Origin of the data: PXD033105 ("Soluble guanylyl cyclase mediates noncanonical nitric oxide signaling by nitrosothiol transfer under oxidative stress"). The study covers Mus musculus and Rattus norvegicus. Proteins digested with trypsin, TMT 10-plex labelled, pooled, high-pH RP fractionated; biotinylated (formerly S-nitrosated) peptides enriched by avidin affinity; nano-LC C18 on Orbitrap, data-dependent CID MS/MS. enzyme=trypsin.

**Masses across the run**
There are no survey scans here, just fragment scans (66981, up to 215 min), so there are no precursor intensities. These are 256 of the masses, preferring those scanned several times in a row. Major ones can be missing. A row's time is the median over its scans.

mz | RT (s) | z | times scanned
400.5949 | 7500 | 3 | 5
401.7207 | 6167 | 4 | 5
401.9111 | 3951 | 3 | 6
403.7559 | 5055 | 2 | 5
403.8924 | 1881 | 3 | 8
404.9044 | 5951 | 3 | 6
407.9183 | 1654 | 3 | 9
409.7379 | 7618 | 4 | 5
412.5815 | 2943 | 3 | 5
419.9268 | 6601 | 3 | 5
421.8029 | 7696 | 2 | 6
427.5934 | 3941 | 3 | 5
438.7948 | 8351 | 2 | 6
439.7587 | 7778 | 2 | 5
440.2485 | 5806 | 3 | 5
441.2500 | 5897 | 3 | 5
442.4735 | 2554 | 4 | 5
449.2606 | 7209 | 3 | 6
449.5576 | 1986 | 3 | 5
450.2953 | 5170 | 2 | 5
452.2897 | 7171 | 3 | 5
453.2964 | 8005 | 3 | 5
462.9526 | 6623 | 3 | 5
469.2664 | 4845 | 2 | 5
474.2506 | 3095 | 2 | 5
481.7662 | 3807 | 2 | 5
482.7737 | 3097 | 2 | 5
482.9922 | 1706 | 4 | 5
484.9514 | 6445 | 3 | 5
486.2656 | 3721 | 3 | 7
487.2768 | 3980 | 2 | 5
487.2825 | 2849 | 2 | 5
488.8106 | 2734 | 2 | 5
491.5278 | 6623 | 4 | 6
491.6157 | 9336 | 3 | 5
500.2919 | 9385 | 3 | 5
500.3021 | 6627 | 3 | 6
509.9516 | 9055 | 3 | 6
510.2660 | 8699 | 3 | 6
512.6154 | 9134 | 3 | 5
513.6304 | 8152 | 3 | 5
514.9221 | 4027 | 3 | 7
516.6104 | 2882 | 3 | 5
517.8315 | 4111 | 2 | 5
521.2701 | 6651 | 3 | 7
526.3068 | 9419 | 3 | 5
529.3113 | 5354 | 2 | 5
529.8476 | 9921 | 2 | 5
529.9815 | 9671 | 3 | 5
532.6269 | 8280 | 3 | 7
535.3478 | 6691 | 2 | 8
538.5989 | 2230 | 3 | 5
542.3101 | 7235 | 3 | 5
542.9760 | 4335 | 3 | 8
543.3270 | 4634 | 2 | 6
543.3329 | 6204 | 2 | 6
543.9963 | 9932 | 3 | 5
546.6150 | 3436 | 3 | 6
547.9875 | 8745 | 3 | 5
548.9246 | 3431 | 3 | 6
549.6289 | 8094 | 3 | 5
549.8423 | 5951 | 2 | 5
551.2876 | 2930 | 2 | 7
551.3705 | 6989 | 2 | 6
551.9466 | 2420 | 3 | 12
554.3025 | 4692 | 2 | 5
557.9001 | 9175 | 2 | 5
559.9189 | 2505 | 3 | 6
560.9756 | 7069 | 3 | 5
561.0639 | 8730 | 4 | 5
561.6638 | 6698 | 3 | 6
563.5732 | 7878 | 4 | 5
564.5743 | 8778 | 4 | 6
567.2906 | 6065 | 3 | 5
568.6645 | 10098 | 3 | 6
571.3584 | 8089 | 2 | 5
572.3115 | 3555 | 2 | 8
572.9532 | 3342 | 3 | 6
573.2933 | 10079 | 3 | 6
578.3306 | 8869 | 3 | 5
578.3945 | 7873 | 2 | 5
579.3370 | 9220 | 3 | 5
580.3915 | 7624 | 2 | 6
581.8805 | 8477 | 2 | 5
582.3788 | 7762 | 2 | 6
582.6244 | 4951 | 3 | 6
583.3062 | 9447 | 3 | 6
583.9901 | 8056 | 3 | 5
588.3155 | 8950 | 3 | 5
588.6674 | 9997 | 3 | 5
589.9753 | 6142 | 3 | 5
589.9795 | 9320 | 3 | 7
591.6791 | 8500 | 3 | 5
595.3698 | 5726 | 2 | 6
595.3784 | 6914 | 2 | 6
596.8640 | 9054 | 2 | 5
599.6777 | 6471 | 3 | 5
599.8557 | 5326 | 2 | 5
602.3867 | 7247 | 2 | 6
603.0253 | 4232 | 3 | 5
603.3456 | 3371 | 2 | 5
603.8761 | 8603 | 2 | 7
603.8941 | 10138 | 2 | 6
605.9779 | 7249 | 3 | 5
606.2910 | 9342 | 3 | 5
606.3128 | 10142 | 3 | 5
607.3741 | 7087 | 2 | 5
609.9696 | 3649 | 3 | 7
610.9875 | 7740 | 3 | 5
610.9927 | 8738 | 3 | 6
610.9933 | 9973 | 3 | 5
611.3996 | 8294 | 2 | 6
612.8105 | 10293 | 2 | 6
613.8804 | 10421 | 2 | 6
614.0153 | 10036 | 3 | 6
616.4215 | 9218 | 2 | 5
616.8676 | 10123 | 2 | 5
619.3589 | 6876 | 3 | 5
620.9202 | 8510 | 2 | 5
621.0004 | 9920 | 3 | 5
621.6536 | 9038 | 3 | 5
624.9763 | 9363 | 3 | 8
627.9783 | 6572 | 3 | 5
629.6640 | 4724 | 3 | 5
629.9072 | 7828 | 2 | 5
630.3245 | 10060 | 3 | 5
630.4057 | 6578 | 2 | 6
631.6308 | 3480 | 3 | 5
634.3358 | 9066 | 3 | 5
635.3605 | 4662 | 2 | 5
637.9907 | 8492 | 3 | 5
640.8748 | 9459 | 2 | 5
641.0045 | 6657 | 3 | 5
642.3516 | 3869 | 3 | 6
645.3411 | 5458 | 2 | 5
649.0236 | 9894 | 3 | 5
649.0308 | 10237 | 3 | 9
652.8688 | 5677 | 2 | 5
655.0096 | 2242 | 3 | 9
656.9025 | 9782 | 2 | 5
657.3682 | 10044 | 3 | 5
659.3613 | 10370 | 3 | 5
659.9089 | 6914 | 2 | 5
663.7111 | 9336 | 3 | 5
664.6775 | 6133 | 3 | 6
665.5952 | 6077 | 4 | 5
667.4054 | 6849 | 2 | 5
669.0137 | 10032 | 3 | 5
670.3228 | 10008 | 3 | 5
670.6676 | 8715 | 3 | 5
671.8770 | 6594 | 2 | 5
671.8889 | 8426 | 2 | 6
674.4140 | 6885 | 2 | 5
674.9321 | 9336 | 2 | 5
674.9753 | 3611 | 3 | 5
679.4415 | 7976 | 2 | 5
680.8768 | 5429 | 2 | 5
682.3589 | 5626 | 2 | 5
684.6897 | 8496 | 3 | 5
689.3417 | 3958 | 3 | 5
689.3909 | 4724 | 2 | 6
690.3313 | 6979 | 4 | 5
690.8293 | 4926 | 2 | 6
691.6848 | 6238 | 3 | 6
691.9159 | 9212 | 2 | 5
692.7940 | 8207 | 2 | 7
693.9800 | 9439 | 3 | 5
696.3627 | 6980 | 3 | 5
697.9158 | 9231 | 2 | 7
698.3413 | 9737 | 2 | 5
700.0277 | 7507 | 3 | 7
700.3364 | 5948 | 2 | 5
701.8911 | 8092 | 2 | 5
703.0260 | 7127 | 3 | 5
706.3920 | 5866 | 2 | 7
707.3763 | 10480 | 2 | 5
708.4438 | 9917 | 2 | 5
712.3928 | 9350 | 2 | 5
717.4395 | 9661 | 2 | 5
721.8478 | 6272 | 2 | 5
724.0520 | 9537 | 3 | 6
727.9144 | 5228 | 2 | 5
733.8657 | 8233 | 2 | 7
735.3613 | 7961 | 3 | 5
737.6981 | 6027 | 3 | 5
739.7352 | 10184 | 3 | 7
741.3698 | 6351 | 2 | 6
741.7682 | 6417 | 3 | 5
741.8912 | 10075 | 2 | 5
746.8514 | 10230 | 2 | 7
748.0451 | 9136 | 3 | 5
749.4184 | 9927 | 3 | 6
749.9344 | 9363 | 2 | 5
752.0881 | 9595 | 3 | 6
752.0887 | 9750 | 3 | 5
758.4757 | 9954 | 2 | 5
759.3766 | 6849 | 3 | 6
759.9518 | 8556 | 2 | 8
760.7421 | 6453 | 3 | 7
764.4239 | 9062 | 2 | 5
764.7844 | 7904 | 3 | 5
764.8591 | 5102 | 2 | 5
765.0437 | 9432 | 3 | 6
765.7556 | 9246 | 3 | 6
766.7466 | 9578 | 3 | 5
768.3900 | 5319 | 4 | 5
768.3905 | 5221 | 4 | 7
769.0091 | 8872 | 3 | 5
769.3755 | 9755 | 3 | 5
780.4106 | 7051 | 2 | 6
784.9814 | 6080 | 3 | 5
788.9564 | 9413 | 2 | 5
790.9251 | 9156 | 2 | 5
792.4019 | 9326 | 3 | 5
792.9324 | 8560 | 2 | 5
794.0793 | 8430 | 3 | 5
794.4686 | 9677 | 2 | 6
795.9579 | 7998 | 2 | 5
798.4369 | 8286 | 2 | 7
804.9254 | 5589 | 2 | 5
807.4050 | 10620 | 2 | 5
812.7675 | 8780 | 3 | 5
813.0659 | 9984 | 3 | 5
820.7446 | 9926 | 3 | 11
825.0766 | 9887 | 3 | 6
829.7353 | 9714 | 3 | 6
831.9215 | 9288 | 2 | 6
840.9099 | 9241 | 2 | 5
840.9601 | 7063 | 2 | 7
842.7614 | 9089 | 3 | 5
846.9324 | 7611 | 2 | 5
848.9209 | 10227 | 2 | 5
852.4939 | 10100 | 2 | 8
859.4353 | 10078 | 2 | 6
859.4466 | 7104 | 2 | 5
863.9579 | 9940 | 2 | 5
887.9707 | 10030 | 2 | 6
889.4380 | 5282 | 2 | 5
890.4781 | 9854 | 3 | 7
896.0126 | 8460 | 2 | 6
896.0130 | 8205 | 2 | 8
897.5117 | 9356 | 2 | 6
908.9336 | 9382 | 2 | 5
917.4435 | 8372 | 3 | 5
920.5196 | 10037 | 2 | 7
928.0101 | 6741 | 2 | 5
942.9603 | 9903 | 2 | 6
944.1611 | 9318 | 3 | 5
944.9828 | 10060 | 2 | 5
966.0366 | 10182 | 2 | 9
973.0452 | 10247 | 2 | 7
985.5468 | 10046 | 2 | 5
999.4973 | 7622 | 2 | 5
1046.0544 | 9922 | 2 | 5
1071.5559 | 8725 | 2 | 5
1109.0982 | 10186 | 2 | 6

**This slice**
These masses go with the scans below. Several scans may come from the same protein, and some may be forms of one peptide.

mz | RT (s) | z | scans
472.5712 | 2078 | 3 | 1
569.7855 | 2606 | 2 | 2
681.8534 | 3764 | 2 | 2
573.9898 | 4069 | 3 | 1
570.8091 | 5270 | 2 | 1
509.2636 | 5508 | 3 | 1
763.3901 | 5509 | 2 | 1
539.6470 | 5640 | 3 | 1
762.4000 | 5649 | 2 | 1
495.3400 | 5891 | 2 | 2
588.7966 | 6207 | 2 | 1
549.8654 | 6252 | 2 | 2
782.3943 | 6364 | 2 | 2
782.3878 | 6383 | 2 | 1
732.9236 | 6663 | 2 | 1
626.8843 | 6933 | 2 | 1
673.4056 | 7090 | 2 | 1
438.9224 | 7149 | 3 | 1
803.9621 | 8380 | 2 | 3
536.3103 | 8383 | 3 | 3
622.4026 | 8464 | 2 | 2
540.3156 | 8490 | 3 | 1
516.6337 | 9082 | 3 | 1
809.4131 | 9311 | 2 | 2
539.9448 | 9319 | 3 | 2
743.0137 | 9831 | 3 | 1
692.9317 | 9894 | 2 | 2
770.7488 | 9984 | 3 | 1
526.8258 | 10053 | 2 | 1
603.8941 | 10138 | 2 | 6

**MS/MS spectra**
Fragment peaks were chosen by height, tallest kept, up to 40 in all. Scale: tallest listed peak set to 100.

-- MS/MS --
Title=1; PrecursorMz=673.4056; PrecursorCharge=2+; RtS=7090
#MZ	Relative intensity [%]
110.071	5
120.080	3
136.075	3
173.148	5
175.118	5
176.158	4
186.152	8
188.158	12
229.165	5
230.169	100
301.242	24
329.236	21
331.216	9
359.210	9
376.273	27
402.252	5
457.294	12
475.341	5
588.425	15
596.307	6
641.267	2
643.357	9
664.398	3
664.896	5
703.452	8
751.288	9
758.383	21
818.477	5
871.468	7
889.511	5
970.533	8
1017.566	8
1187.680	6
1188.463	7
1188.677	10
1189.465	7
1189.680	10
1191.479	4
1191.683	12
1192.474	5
Peptide: (tmt)-VQADDLVK(tmt)
Probability correct: 99%
Interpreted peaks:
m/z 230.17: cleaved tag
m/z 376.27: y1
m/z 301.24: a1
m/z 329.24: b1
m/z 758.38: b5
m/z 588.43: y3
m/z 457.29: b2
m/z 643.36: b4
m/z 1017.57: y7
m/z 970.53: b7
m/z 703.45: y4
m/z 871.47: b6
m/z 889.51: y6
m/z 664.90: precursor-NH3 2+
m/z 475.34: y2
m/z 818.48: y5
m/z 664.40: precursor-H2O 2+

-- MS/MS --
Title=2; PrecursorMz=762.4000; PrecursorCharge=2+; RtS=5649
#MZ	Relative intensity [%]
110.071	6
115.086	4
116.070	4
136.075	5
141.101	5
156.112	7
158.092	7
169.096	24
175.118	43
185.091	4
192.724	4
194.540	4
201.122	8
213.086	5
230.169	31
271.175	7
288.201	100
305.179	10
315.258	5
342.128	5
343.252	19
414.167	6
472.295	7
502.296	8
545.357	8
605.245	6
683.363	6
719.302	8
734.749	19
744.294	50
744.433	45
Peptide: not identified

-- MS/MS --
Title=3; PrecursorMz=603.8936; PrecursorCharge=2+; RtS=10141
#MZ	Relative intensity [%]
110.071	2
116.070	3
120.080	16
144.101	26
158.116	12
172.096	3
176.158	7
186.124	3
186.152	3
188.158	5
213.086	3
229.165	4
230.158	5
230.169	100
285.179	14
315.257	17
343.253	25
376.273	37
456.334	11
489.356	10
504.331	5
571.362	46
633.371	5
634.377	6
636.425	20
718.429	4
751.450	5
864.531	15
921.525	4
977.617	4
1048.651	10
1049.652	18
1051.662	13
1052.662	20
Peptide: no reliable match

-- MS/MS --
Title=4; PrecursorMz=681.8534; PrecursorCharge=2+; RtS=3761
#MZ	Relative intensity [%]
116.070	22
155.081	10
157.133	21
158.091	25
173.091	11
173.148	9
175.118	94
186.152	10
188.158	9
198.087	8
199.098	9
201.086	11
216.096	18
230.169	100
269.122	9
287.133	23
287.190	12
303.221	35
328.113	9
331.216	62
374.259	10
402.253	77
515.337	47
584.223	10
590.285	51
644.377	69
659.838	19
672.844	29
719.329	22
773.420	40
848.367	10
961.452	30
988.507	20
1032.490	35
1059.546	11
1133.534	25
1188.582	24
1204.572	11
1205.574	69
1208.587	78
Peptide: (tmt)-TAIEESQAER
Probability correct: 99%
Interpreted peaks:
m/z 230.17: cleaved tag
m/z 175.12: y1
m/z 402.25: b2
m/z 644.38: b4
m/z 331.22: b1
m/z 590.29: y5
m/z 515.34: b3
m/z 773.42: b5
m/z 303.22: a1
m/z 1032.49: y9
m/z 961.45: y8
m/z 672.84: precursor-H2O 2+
m/z 158.09: y1-NH3
m/z 1188.58: b9
m/z 287.13: y2-NH3
m/z 719.33: y6
m/z 988.51: b7
m/z 216.10: int. SQ
m/z 201.09: int. AE
m/z 1059.55: b8
m/z 173.09: int. AE-CO
m/z 374.26: a2
m/z 848.37: y7
m/z 198.09: int. SQ-H2O

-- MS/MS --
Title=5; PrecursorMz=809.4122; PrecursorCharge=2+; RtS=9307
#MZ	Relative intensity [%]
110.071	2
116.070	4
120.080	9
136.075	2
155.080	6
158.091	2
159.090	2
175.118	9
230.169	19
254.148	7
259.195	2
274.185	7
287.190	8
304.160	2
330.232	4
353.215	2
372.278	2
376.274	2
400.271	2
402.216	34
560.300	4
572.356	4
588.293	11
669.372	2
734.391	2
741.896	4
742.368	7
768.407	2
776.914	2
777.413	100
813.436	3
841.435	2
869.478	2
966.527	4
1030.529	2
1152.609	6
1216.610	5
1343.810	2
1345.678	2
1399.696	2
Peptide: (tmt)-GDWPGVVLNM(ox)ER
Probability correct: 99%
Interpreted peaks:
m/z 777.41: precursor-CH4SO 2+
m/z 402.22: b2
m/z 230.17: cleaved tag
m/z 588.29: b3
m/z 175.12: y1
m/z 287.19: b1
m/z 254.15: int. PGV
m/z 742.37: b5
m/z 1152.61: y10-CH4SO
m/z 1216.61: y10
m/z 966.53: y9-CH4SO
m/z 560.30: a3
m/z 813.44: a6
m/z 158.09: y1-NH3
m/z 304.16: y2
m/z 869.48: y8-CH4SO
m/z 353.22: int. PGVV
m/z 259.20: a1
m/z 841.44: b6
m/z 1030.53: y9
m/z 159.09: imm W

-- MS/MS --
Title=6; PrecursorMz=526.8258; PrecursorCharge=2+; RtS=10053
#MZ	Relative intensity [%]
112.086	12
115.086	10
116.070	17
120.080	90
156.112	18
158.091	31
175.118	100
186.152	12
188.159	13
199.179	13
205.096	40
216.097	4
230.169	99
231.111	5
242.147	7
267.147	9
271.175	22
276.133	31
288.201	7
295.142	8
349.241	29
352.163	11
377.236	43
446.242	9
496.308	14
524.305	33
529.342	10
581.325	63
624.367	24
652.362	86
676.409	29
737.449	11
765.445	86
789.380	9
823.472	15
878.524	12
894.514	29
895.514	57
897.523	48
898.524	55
Peptide: (tmt)-FFGALLR
Probability correct: 99%
Interpreted peaks:
m/z 175.12: y1
m/z 230.17: cleaved tag
m/z 120.08: imm F
m/z 652.36: b4
m/z 765.45: b5
m/z 581.33: b3
m/z 377.24: b1
m/z 205.10: int. FG
m/z 524.31: b2
m/z 158.09: y1-NH3
m/z 276.13: int. FGA
m/z 349.24: a1
m/z 676.41: y6
m/z 624.37: a4
m/z 271.18: y2-NH3
m/z 496.31: a2
m/z 878.52: b6
m/z 112.09: imm R-NH3
m/z 737.45: a5
m/z 529.34: y5
m/z 288.20: y2
m/z 242.15: int. GAL

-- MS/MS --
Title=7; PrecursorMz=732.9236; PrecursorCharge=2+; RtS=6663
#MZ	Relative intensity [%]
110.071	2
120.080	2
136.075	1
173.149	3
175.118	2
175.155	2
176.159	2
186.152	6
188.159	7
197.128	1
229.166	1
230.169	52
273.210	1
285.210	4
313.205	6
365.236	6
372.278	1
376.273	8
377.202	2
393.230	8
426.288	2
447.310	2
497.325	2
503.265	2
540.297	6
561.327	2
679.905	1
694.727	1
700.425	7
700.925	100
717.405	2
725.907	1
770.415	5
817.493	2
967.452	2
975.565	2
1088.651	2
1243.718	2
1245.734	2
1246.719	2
Peptide: (tmt)-M(ox)LASGELAAK(tmt)
Probability correct: 90%
Interpreted peaks:
m/z 700.93: precursor-CH4SO 2+
m/z 230.17: cleaved tag
m/z 376.27: y1
m/z 770.42: b6-CH4SO
m/z 426.29: b2-CH4SO
m/z 817.49: y6
m/z 447.31: y2
m/z 497.33: b3-CH4SO
m/z 975.57: y8
m/z 561.33: b3
m/z 377.20: b1
m/z 1088.65: y9

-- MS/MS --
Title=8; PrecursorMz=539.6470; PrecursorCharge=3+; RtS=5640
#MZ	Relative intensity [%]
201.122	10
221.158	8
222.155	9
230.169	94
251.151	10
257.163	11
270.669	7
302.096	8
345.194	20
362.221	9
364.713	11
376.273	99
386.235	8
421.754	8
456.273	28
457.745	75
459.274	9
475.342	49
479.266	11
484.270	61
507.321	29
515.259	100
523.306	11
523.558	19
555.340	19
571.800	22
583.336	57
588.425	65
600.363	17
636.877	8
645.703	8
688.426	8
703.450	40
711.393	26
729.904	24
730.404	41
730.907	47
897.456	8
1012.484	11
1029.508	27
Against scan 1, the neutral mass is about 271.12 Da heavier. Shared peaks include that scan's y1, y2, y3 and y4. Shifted by that mass: scan 1's b1 to 600.36 (b3 here), b5 to 1029.51 (b7 here).
Peptide: (tmt)-DRVQADDLVK(tmt)
Probability correct: 99%
Interpreted peaks:
m/z 515.26: b7 2+
m/z 376.27: y1
m/z 230.17: cleaved tag
m/z 457.75: b6 2+
m/z 588.43: y3
m/z 484.27: b2-NH3
m/z 583.34: b3-NH3
m/z 475.34: y2
m/z 703.45: y4
m/z 1029.51: b7
m/z 711.39: b4-NH3
m/z 571.80: b8 2+
m/z 345.19: b1
m/z 600.36: b3
m/z 1012.48: b7-NH3
m/z 364.71: b4 2+
m/z 251.15: b2 2+
m/z 897.46: b6-NH3
m/z 302.10: int. ADD
m/z 636.88: y9 2+

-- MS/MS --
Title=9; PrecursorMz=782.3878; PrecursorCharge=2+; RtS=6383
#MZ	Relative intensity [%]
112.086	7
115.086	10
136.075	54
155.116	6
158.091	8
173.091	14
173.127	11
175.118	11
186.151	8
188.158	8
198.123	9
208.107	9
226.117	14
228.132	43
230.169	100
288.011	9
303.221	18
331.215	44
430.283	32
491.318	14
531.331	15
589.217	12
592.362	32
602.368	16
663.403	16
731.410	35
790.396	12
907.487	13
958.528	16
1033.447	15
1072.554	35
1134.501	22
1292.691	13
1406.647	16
Peptide: (tmt)-TVTAEVQPQC(mmts)GR
Probability correct: 99%
Interpreted peaks:
m/z 230.17: cleaved tag
m/z 331.22: b1
m/z 731.41: b5
m/z 430.28: b2
m/z 1134.50: y10
m/z 303.22: a1
m/z 958.53: b7
m/z 602.37: b4
m/z 531.33: b3
m/z 1033.45: y9
m/z 589.22: y5-NH3
m/z 175.12: y1
m/z 158.09: y1-NH3
m/z 112.09: imm R-NH3

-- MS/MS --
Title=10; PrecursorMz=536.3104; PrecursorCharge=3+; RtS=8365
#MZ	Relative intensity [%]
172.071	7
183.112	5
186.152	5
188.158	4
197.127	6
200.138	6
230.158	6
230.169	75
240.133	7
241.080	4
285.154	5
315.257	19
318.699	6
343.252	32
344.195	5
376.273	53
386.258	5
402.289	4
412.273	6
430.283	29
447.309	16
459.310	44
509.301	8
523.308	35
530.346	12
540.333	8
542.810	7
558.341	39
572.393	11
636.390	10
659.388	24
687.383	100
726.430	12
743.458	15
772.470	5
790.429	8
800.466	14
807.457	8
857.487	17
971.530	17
Peptide: (tmt)-ISQEIGNLM(ox)K(tmt)
Probability correct: 99%
Interpreted peaks:
m/z 687.38: b4
m/z 230.17: cleaved tag
m/z 376.27: y1
m/z 459.31: y2-CH4SO
m/z 558.34: b3
m/z 523.31: y2
m/z 343.25: b1
m/z 430.28: b2
m/z 659.39: a4
m/z 315.26: a1
m/z 857.49: b6
m/z 971.53: b7
m/z 743.46: y5-CH4SO
m/z 800.47: b5
m/z 530.35: a3
m/z 572.39: y3-CH4SO
m/z 636.39: y3
m/z 807.46: y5
m/z 540.33: b3-H2O
m/z 790.43: y5-NH3
m/z 172.07: int. GN
m/z 412.27: b2-H2O
m/z 318.70: y3 2+
m/z 772.47: a5
m/z 285.15: int. IGN
m/z 402.29: a2

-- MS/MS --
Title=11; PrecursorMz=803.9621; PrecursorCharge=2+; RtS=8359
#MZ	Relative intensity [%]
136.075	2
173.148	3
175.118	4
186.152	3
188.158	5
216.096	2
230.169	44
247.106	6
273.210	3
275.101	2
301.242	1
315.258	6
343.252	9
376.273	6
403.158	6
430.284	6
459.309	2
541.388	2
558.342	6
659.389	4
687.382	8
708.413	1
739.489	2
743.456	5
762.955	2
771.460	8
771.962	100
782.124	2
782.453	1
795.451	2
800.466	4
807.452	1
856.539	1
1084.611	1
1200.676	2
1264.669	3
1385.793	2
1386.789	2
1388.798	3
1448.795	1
Same neutral mass as scan 10, in a different charge state and at about the same time. The peaks in common include that scan's b1, b2, b3, b4, b5, y1 and y5.
Peptide: (tmt)-ISQEIGNLM(ox)K(tmt)
Probability correct: 99%
Interpreted peaks:
m/z 771.96: precursor-CH4SO 2+
m/z 230.17: cleaved tag
m/z 343.25: b1
m/z 687.38: b4
m/z 376.27: y1
m/z 315.26: a1
m/z 430.28: b2
m/z 558.34: b3
m/z 743.46: y5-CH4SO
m/z 800.47: b5
m/z 659.39: a4
m/z 1264.67: y9
m/z 795.45: precursor-NH3 2+
m/z 1200.68: y9-CH4SO
m/z 459.31: y2-CH4SO
m/z 856.54: y6-CH4SO
m/z 807.45: y5
m/z 1084.61: b8
m/z 782.45: b5-H2O

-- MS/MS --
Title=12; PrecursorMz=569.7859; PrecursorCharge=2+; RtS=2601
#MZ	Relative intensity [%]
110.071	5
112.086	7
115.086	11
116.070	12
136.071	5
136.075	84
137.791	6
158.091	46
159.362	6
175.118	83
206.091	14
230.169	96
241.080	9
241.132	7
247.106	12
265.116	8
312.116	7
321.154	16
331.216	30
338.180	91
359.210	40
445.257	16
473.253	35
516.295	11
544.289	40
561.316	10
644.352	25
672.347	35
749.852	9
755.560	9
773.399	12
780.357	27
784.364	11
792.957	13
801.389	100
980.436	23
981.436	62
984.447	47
Peptide: (tmt)-ENAQEYR
Probability correct: 99%
Interpreted peaks:
m/z 801.39: b5
m/z 230.17: cleaved tag
m/z 338.18: y2
m/z 136.08: imm Y
m/z 175.12: y1
m/z 158.09: y1-NH3
m/z 359.21: b1
m/z 544.29: b3
m/z 473.25: b2
m/z 672.35: b4
m/z 331.22: a1
m/z 780.36: y6
m/z 644.35: a4
m/z 445.26: a2
m/z 321.15: y2-NH3
m/z 773.40: a5
m/z 784.36: b5-NH3
m/z 516.30: a3
m/z 112.09: imm R-NH3

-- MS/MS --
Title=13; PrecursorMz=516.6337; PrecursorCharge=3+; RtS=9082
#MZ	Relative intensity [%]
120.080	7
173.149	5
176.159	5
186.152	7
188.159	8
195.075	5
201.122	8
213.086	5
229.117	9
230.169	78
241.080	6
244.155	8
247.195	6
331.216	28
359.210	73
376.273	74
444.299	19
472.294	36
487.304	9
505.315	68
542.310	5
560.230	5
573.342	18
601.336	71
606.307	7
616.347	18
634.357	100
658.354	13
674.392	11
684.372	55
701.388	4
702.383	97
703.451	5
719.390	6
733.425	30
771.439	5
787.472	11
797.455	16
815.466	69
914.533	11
Peptide: (tmt)-EIETLVEEK(tmt)
Probability correct: 99%
Interpreted peaks:
m/z 634.36: y3
m/z 702.38: b4
m/z 230.17: cleaved tag
m/z 376.27: y1
m/z 359.21: b1
m/z 601.34: b3
m/z 815.47: b5
m/z 505.32: y2
m/z 684.37: b4-H2O
m/z 472.29: b2
m/z 733.43: y4
m/z 331.22: a1
m/z 444.30: a2
m/z 616.35: y3-H2O
m/z 573.34: a3
m/z 797.46: b5-H2O
m/z 914.53: b6
m/z 674.39: a4
m/z 787.47: a5
m/z 487.30: y2-H2O
m/z 229.12: int. VE
m/z 201.12: int. VE-CO
m/z 244.16: y2-H2O 2+

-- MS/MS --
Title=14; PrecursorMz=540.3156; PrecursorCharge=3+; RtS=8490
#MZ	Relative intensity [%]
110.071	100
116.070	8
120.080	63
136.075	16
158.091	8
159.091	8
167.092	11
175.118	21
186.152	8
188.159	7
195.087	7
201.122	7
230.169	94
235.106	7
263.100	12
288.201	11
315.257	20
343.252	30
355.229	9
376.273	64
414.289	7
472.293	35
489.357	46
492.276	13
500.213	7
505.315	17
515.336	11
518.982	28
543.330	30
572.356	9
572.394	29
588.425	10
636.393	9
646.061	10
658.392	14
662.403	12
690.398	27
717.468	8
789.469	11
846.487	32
Peptide: (tmt)-LEAFVGHM(ox)LK(tmt)
Probability correct: 99%
Interpreted peaks:
m/z 110.07: imm H
m/z 230.17: cleaved tag
m/z 376.27: y1
m/z 120.08: imm F
m/z 489.36: y2
m/z 472.29: b2
m/z 846.49: b6
m/z 543.33: b3
m/z 343.25: b1
m/z 572.39: y3-CH4SO
m/z 518.98: precursor-CH4SO 3+
m/z 690.40: b4
m/z 315.26: a1
m/z 492.28: b7 2+
m/z 662.40: a4
m/z 515.34: a3
m/z 167.09: int. GH-CO
m/z 789.47: b5
m/z 636.39: y3
m/z 195.09: int. GH

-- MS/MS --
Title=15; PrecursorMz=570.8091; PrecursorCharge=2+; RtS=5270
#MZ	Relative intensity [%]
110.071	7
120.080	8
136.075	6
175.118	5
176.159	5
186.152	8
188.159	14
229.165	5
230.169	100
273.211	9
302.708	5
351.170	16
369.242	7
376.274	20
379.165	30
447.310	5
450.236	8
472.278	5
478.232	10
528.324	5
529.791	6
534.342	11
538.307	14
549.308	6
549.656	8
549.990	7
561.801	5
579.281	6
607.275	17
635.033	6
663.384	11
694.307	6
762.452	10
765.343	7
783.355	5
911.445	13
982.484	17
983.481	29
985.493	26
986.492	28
Peptide: unidentified

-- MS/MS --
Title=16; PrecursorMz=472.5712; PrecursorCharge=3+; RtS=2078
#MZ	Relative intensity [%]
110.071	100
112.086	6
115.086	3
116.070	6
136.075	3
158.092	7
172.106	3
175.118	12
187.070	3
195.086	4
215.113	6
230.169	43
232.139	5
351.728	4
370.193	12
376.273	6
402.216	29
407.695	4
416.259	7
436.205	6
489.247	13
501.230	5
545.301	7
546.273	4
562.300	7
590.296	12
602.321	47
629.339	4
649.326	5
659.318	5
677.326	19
Peptide: (tmt)-GDSTSHGEIAGR
Probability correct: 99%
Interpreted peaks:
m/z 110.07: imm H
m/z 602.32: y6
m/z 230.17: cleaved tag
m/z 402.22: b2
m/z 677.33: b5
m/z 489.25: b3
m/z 370.19: y7 2+
m/z 590.30: b4
m/z 175.12: y1
m/z 158.09: y1-NH3
m/z 562.30: a4
m/z 545.30: y5
m/z 416.26: y4
m/z 215.11: y2-NH3
m/z 436.21: b7 2+
m/z 112.09: imm R-NH3
m/z 232.14: y2
m/z 659.32: b5-H2O
m/z 407.70: b6 2+
m/z 195.09: int. HG
m/z 187.07: int. GE

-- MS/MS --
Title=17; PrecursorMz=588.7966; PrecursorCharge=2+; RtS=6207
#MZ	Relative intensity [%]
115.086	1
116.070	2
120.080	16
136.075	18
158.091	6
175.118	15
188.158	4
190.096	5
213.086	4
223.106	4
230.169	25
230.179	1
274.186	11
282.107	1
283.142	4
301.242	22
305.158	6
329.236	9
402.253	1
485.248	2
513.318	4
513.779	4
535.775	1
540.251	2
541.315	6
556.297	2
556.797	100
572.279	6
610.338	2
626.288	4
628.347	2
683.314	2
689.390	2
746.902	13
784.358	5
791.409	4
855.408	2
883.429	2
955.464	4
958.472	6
Peptide: (tmt)-VM(ox)ESYFR
Probability correct: 99%
Interpreted peaks:
m/z 556.80: precursor-CH4SO 2+
m/z 230.17: cleaved tag
m/z 301.24: a1
m/z 136.08: imm Y
m/z 120.08: imm F
m/z 175.12: y1
m/z 329.24: b1
m/z 305.16: y2-NH3
m/z 158.09: y1-NH3
m/z 541.32: b3-CH4SO
m/z 572.28: y4
m/z 784.36: y6-CH4SO
m/z 791.41: b5-CH4SO
m/z 628.35: b4-CH4SO
m/z 485.25: y3
m/z 855.41: b5
m/z 683.31: y5-H2O

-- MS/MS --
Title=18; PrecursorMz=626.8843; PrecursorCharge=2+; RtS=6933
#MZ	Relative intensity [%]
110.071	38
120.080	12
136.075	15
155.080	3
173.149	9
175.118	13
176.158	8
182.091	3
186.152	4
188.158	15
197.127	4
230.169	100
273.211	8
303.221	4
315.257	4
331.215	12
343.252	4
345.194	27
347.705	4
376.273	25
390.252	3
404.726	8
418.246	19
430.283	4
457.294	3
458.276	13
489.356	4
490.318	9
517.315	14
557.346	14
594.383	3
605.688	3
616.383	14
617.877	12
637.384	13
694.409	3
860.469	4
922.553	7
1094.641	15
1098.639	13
Peptide: (tmt)-TSVVFNK(tmt)
Probability correct: 99%
Interpreted peaks:
m/z 230.17: cleaved tag
m/z 376.27: y1
m/z 418.25: b2
m/z 517.32: b3
m/z 616.38: b4
m/z 637.38: y3
m/z 617.88: precursor-H2O 2+
m/z 120.08: imm F
m/z 331.22: b1
m/z 490.32: y2
m/z 922.55: y6
m/z 860.47: b6-NH3
m/z 303.22: a1
m/z 390.25: a2

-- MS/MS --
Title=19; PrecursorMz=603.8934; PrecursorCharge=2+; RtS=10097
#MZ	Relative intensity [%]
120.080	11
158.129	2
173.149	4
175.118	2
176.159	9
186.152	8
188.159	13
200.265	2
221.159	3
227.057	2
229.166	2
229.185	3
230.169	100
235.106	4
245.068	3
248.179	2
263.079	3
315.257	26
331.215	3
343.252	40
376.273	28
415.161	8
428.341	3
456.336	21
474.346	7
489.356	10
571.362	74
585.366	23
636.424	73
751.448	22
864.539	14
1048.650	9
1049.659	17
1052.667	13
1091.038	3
Peptide: (tmt)-ILVLHLNR
Probability correct: 30%
Not ruled out: something unlisted, probability 70%
Interpreted peaks:
m/z 230.17: cleaved tag
m/z 343.25: b1
m/z 315.26: a1
m/z 751.45: y6
m/z 456.34: b2
m/z 864.54: y7
m/z 428.34: a2
m/z 175.12: y1

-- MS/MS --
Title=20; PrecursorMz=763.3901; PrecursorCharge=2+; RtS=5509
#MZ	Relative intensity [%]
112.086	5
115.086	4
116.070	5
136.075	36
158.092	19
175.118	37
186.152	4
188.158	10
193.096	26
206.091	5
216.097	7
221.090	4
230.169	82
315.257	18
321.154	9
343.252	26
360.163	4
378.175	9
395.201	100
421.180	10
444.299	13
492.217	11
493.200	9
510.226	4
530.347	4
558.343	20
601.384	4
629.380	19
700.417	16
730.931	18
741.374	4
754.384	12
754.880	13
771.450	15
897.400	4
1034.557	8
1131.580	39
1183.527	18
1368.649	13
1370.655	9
Peptide: (tmt)-LTNAAATSGDGYR
Probability correct: 99%
Interpreted peaks:
m/z 395.20: y3
m/z 230.17: cleaved tag
m/z 1131.58: b10
m/z 175.12: y1
m/z 136.08: imm Y
m/z 343.25: b1
m/z 193.10: int. GY-CO
m/z 558.34: b3
m/z 158.09: y1-NH3
m/z 629.38: b4
m/z 1183.53: y12
m/z 315.26: a1
m/z 700.42: b5
m/z 771.45: b6
m/z 444.30: b2
m/z 754.88: precursor-NH3 2+
m/z 754.38: precursor-H2O 2+
m/z 492.22: y4-H2O
m/z 321.15: y2-NH3
m/z 493.20: y4-NH3
m/z 216.10: int. TN
m/z 112.09: imm R-NH3
m/z 601.38: a4
m/z 530.35: a3
m/z 221.09: int. GY
m/z 510.23: y4
m/z 897.40: y9

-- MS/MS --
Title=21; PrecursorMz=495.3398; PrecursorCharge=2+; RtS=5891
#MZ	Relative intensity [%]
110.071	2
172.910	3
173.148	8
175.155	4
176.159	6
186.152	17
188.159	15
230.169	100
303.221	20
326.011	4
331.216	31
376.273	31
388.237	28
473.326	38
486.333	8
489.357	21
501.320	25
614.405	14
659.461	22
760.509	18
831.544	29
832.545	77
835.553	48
Peptide: no peptide assigned

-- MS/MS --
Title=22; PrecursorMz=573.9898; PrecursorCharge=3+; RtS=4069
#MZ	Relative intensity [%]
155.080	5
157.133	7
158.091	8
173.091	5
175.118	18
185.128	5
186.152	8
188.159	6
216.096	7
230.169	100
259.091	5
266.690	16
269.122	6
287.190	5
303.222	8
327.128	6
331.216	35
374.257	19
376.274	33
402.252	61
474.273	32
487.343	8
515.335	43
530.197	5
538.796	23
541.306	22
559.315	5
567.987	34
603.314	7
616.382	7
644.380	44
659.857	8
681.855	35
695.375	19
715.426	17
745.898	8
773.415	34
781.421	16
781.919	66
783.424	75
Against scan 4, the neutral mass is about 357.26 Da heavier. The peaks in common include scan 4's b1, b2, b3, b4 and b5.
Peptide: (tmt)-TAIEESQAERK(tmt)
Probability correct: 99%
Interpreted peaks:
m/z 230.17: cleaved tag
m/z 402.25: b2
m/z 644.38: b4
m/z 515.34: b3
m/z 331.22: b1
m/z 567.99: precursor-H2O 3+
m/z 773.42: b5
m/z 376.27: y1
m/z 474.27: y6 2+
m/z 538.80: y7 2+
m/z 695.38: y10 2+
m/z 374.26: a2
m/z 715.43: y4-NH3
m/z 266.69: y2 2+
m/z 487.34: a3
m/z 303.22: a1
m/z 659.86: y9 2+
m/z 216.10: int. SQ
m/z 616.38: a4
m/z 157.13: int. AI-CO
m/z 603.31: y8 2+
m/z 259.09: int. EE
m/z 185.13: int. AI

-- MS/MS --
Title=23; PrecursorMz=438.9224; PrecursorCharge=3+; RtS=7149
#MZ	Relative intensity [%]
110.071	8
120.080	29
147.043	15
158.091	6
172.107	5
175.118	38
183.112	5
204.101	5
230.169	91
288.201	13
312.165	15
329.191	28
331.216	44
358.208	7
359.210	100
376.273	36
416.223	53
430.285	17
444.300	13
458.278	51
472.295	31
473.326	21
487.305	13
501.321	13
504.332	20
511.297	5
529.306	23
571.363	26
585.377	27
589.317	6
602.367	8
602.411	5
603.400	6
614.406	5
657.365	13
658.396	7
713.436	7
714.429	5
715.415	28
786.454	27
Peptide: (tmt)-EVLSGALSPGR
Probability correct: 99%
Interpreted peaks:
m/z 359.21: b1
m/z 230.17: cleaved tag
m/z 416.22: y4
m/z 458.28: b2
m/z 331.22: a1
m/z 175.12: y1
m/z 715.42: b5
m/z 329.19: y3
m/z 786.45: b6
m/z 571.36: b3
m/z 529.31: y5
m/z 430.29: a2
m/z 312.17: y3-NH3
m/z 657.37: y7
m/z 658.40: b4
m/z 158.09: y1-NH3
m/z 511.30: y5-H2O

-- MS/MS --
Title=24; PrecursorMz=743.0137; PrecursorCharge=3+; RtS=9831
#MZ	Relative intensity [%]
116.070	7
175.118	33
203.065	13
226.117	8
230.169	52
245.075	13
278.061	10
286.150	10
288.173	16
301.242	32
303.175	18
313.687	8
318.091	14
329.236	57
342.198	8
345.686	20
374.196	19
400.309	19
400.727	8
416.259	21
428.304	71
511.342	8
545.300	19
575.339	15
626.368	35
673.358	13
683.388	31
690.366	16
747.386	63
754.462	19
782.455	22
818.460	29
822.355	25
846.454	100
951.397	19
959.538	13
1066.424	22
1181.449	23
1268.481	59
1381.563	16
Peptide: (tmt)-VVM(ox)DGVISDDEC(mmts)QELQR
Probability correct: 90%
Interpreted peaks:
m/z 846.45: b6
m/z 428.30: b2
m/z 747.39: b5
m/z 1268.48: y10
m/z 329.24: b1
m/z 230.17: cleaved tag
m/z 626.37: b4-CH4SO
m/z 175.12: y1
m/z 301.24: a1
m/z 683.39: b5-CH4SO
m/z 818.46: a6
m/z 822.36: y6
m/z 1181.45: y9
m/z 782.46: b6-CH4SO
m/z 1066.42: y8
m/z 416.26: y3
m/z 951.40: y7
m/z 400.31: a2
m/z 545.30: y4
m/z 303.18: y2
m/z 690.37: b4
m/z 1381.56: y11
m/z 575.34: b3
m/z 318.09: int. SDD
m/z 959.54: b7
m/z 673.36: y5
m/z 203.07: int. SD
m/z 245.08: int. DE
m/z 286.15: y2-NH3
m/z 278.06: int. C(mmts)Q
m/z 511.34: b3-CH4SO

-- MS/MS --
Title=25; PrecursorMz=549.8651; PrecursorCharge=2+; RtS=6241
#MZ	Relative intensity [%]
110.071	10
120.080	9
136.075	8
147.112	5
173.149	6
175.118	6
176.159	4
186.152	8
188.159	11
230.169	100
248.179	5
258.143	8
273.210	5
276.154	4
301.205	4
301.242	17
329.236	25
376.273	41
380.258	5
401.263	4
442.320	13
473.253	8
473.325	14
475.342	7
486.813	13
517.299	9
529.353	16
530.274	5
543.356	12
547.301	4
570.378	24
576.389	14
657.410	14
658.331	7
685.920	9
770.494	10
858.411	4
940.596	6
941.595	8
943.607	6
Peptide: none found

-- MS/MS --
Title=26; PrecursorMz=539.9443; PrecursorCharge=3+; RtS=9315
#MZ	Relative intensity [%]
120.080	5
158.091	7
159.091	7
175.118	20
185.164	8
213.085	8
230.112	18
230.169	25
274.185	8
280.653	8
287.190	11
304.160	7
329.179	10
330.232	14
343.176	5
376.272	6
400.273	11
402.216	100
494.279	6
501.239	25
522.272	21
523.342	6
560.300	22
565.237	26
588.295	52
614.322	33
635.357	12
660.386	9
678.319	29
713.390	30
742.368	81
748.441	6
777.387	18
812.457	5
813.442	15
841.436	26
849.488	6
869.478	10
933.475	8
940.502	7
Same neutral mass as scan 5, in a different charge state and at about the same time. Shared peaks include scan 5's b1, b2, b3, b5, b6, y1 and y2.
Peptide: (tmt)-GDWPGVVLNM(ox)ER
Probability correct: 99%
Interpreted peaks:
m/z 402.22: b2
m/z 742.37: b5
m/z 588.30: b3
m/z 614.32: y5-CH4SO
m/z 713.39: y6-CH4SO
m/z 678.32: y5
m/z 841.44: b6
m/z 565.24: y4
m/z 230.17: cleaved tag
m/z 501.24: y4-CH4SO
m/z 560.30: a3
m/z 175.12: y1
m/z 777.39: y6
m/z 813.44: a6
m/z 287.19: b1
m/z 869.48: y8-CH4SO
m/z 933.48: y8
m/z 940.50: b7
m/z 158.09: y1-NH3
m/z 159.09: imm W
m/z 304.16: y2
m/z 812.46: y7-CH4SO

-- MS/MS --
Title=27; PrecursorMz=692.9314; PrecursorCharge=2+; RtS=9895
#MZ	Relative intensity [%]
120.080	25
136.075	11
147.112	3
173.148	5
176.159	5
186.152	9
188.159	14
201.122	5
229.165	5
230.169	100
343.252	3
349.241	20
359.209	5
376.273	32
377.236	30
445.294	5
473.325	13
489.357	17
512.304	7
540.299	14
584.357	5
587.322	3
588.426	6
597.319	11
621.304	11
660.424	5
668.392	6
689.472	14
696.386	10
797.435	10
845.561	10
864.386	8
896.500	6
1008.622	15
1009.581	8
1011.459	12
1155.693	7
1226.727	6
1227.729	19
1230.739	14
Peptide: (tmt)-FYGVTVLK(tmt)
Probability correct: 99%
Interpreted peaks:
m/z 230.17: cleaved tag
m/z 376.27: y1
m/z 377.24: b1
m/z 120.08: imm F
m/z 349.24: a1
m/z 489.36: y2
m/z 1008.62: y7
m/z 689.47: y4
m/z 540.30: b2
m/z 597.32: b3
m/z 136.08: imm Y
m/z 797.44: b5
m/z 696.39: b4
m/z 845.56: y6
m/z 1009.58: b7
m/z 512.30: a2
m/z 896.50: b6
m/z 668.39: a4
m/z 588.43: y3
m/z 201.12: int. VT

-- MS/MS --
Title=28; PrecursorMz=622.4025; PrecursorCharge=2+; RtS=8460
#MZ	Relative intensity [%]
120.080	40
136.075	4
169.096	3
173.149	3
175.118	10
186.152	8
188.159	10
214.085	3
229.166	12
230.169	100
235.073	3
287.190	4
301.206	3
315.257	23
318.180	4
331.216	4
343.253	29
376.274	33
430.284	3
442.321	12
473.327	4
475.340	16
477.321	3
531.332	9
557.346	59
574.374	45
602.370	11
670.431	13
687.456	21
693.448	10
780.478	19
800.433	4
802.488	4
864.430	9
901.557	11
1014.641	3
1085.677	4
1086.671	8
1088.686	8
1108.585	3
Peptide: (tmt)-IVDIPTK(tmt)
Probability correct: 99%
Interpreted peaks:
m/z 230.17: cleaved tag
m/z 557.35: b3
m/z 574.37: y3
m/z 376.27: y1
m/z 343.25: b1
m/z 315.26: a1
m/z 687.46: y4
m/z 670.43: b4
m/z 442.32: b2
m/z 901.56: y6
m/z 802.49: y5
m/z 477.32: y2

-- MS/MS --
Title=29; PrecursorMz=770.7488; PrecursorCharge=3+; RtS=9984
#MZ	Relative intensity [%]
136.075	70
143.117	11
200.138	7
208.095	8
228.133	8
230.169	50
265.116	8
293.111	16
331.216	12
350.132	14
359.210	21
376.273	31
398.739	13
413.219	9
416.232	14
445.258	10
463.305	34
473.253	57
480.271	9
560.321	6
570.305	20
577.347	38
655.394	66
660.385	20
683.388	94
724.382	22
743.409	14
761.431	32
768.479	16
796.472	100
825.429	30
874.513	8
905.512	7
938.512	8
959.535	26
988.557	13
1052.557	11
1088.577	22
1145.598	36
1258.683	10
Peptide: (tmt)-EGGPLLYEGINLTM(ox)NSK(tmt)
Probability correct: 99%
Interpreted peaks:
m/z 796.47: b6
m/z 683.39: b5
m/z 136.08: imm Y
m/z 655.39: a5
m/z 473.25: b3
m/z 230.17: cleaved tag
m/z 577.35: y3
m/z 1145.60: b9
m/z 463.31: y2
m/z 761.43: y5-CH4SO
m/z 376.27: y1
m/z 825.43: y5
m/z 959.54: b7
m/z 724.38: y4
m/z 1088.58: b8
m/z 359.21: b1
m/z 660.39: y4-CH4SO
m/z 570.31: b4
m/z 768.48: a6
m/z 293.11: int. YE
m/z 350.13: int. YEG
m/z 416.23: b2
m/z 988.56: y7-CH4SO
m/z 331.22: a1
m/z 1052.56: y7
m/z 1258.68: b10
m/z 445.26: a3
m/z 413.22: y5 2+
m/z 938.51: y6
m/z 874.51: y6-CH4SO
m/z 228.13: int. IN
m/z 265.12: int. YE-CO
m/z 200.14: int. IN-CO
m/z 560.32: y3-NH3

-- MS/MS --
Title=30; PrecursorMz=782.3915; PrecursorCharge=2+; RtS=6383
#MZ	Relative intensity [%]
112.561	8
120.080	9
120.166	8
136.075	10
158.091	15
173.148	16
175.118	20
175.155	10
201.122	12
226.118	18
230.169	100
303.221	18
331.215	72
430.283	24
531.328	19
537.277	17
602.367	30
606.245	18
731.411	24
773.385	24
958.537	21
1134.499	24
The same precursor as scan 9 and at about the same time. Recurring here: that scan's b1, b2, b3, b4, b5, b7, y1 and y10.
Peptide: (tmt)-TVTAEVQPQC(mmts)GR
Probability correct: 99%
Interpreted peaks:
m/z 230.17: cleaved tag
m/z 331.22: b1
m/z 602.37: b4
m/z 1134.50: y10
m/z 773.39: precursor-H2O 2+
m/z 731.41: b5
m/z 430.28: b2
m/z 958.54: b7
m/z 175.12: y1
m/z 531.33: b3
m/z 606.25: y5
m/z 303.22: a1
m/z 226.12: int. QP
m/z 158.09: y1-NH3
m/z 201.12: int. VT

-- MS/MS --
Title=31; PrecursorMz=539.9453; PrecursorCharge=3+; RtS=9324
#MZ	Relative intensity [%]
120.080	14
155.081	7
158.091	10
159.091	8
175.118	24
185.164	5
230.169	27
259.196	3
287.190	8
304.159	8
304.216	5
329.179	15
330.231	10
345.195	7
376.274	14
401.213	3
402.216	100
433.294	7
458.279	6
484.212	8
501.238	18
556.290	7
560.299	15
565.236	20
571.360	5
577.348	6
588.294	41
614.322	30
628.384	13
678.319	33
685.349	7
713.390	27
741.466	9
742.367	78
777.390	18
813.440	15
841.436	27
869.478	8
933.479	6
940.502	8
The same precursor as scan 26 and at about the same time. Recurring here: scan 26's b6, b7, y1, y2, y4, y5, y6 and y8.
Peptide: (tmt)-GDWPGVVLNM(ox)ER
Probability correct: 99%
Interpreted peaks:
m/z 402.22: b2
m/z 742.37: b5
m/z 588.29: b3
m/z 678.32: y5
m/z 614.32: y5-CH4SO
m/z 841.44: b6
m/z 713.39: y6-CH4SO
m/z 230.17: cleaved tag
m/z 175.12: y1
m/z 565.24: y4
m/z 501.24: y4-CH4SO
m/z 777.39: y6
m/z 813.44: a6
m/z 560.30: a3
m/z 158.09: y1-NH3
m/z 940.50: b7
m/z 304.16: y2
m/z 287.19: b1
m/z 159.09: imm W
m/z 869.48: y8-CH4SO
m/z 155.08: int. PG
m/z 685.35: b4
m/z 933.48: y8
m/z 259.20: a1

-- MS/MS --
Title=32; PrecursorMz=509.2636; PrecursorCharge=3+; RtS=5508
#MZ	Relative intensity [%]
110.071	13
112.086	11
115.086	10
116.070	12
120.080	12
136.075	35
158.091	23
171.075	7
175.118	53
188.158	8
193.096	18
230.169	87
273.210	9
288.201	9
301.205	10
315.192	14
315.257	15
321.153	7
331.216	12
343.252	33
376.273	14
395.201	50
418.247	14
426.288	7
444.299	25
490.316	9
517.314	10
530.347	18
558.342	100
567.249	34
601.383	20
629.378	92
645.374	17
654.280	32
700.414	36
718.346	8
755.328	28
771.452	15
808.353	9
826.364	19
The same neutral mass as scan 20, at another charge and at about the same time. The peaks in common include that scan's b1, b2, b3, b4, b5, b6, y1 and y3.
Peptide: (tmt)-LTNAAATSGDGYR
Probability correct: 99%
Interpreted peaks:
m/z 558.34: b3
m/z 629.38: b4
m/z 230.17: cleaved tag
m/z 175.12: y1
m/z 395.20: y3
m/z 700.41: b5
m/z 136.08: imm Y
m/z 567.25: y5
m/z 343.25: b1
m/z 654.28: y6
m/z 755.33: y7
m/z 444.30: b2
m/z 158.09: y1-NH3
m/z 601.38: a4
m/z 826.36: y8
m/z 530.35: a3
m/z 315.26: a1
m/z 771.45: b6
m/z 112.09: imm R-NH3
m/z 808.35: y8-H2O
m/z 426.29: b2-H2O
m/z 321.15: y2-NH3

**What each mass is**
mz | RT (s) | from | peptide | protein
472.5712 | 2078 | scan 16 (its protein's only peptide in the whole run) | (tmt)-GDSTSHGEIAGR | Zkscan1 (rests on one peptide)
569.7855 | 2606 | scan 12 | (tmt)-ENAQEYR | P3h1
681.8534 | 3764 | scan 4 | (tmt)-TAIEESQAER | P3h1
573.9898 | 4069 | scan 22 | (tmt)-TAIEESQAERK(tmt) | P3h1
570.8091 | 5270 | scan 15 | unknown | -
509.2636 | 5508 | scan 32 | (tmt)-LTNAAATSGDGYR | P3h1
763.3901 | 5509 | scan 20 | (tmt)-LTNAAATSGDGYR | P3h1
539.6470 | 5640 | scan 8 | (tmt)-DRVQADDLVK(tmt) | P3h1
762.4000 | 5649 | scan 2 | unknown | -
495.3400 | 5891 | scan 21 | unknown | -
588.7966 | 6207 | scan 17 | (tmt)-VM(ox)ESYFR | P3h1
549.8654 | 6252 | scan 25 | unknown | -
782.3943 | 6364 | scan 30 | (tmt)-TVTAEVQPQC(mmts)GR | P3h1
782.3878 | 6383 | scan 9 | (tmt)-TVTAEVQPQC(mmts)GR | P3h1
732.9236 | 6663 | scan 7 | (tmt)-M(ox)LASGELAAK(tmt) | Mmaa
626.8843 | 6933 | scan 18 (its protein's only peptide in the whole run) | (tmt)-TSVVFNK(tmt) | Polr1h (rests on one peptide)
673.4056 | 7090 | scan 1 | (tmt)-VQADDLVK(tmt) | P3h1
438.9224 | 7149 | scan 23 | (tmt)-EVLSGALSPGR | Mmaa
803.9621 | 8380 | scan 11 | (tmt)-ISQEIGNLM(ox)K(tmt) | P3h1
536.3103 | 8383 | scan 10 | (tmt)-ISQEIGNLM(ox)K(tmt) | P3h1
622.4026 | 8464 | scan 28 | (tmt)-IVDIPTK(tmt) | Pxylp1
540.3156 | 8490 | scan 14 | (tmt)-LEAFVGHM(ox)LK(tmt) | Pxylp1
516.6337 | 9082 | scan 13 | (tmt)-EIETLVEEK(tmt) | P3h1
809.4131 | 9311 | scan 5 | (tmt)-GDWPGVVLNM(ox)ER | P3h1
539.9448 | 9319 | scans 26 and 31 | (tmt)-GDWPGVVLNM(ox)ER | P3h1
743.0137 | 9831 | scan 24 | (tmt)-VVM(ox)DGVISDDEC(mmts)QELQR | P3h1
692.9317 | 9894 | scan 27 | (tmt)-FYGVTVLK(tmt) | P3h1
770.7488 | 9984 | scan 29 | (tmt)-EGGPLLYEGINLTM(ox)NSK(tmt) | P3h1
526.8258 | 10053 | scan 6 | (tmt)-FFGALLR | P3h1
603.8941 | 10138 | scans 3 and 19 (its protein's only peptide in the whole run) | (tmt)-ILVLHLNR (only a guess) | Usp21, if the peptide is right (rests on one peptide)

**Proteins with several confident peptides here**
- Scans 1, 4, 5, 6, 8, 9, 10, 11, 12, 13, 17, 20, 22, 24, 26, 27, 29, 30, 31 and 32: 15 peptides of Prolyl 3-hydroxylase 1 (P3h1, Q9R1J8, Rattus norvegicus). These scans cover residues 39-50, 101-107, 352-358, 409-427, 440-456, 464-493, 505-512, 540-546, 562-572, 628-639 and 678-687 of its 728 residues.
- Scans 7 and 23: 2 peptides of Metabolism of cobalamin associated A (Mmaa, A0ABK0LT57, Rattus norvegicus). These scans cover residues 356-365 and 402-412 of its 425 residues.
- Scans 14 and 28: 2 peptides of 2-phosphoxylose phosphatase 1 (Pxylp1, Q66H78, Rattus norvegicus). These scans cover residues 129-138 and 281-287 of its 480 residues.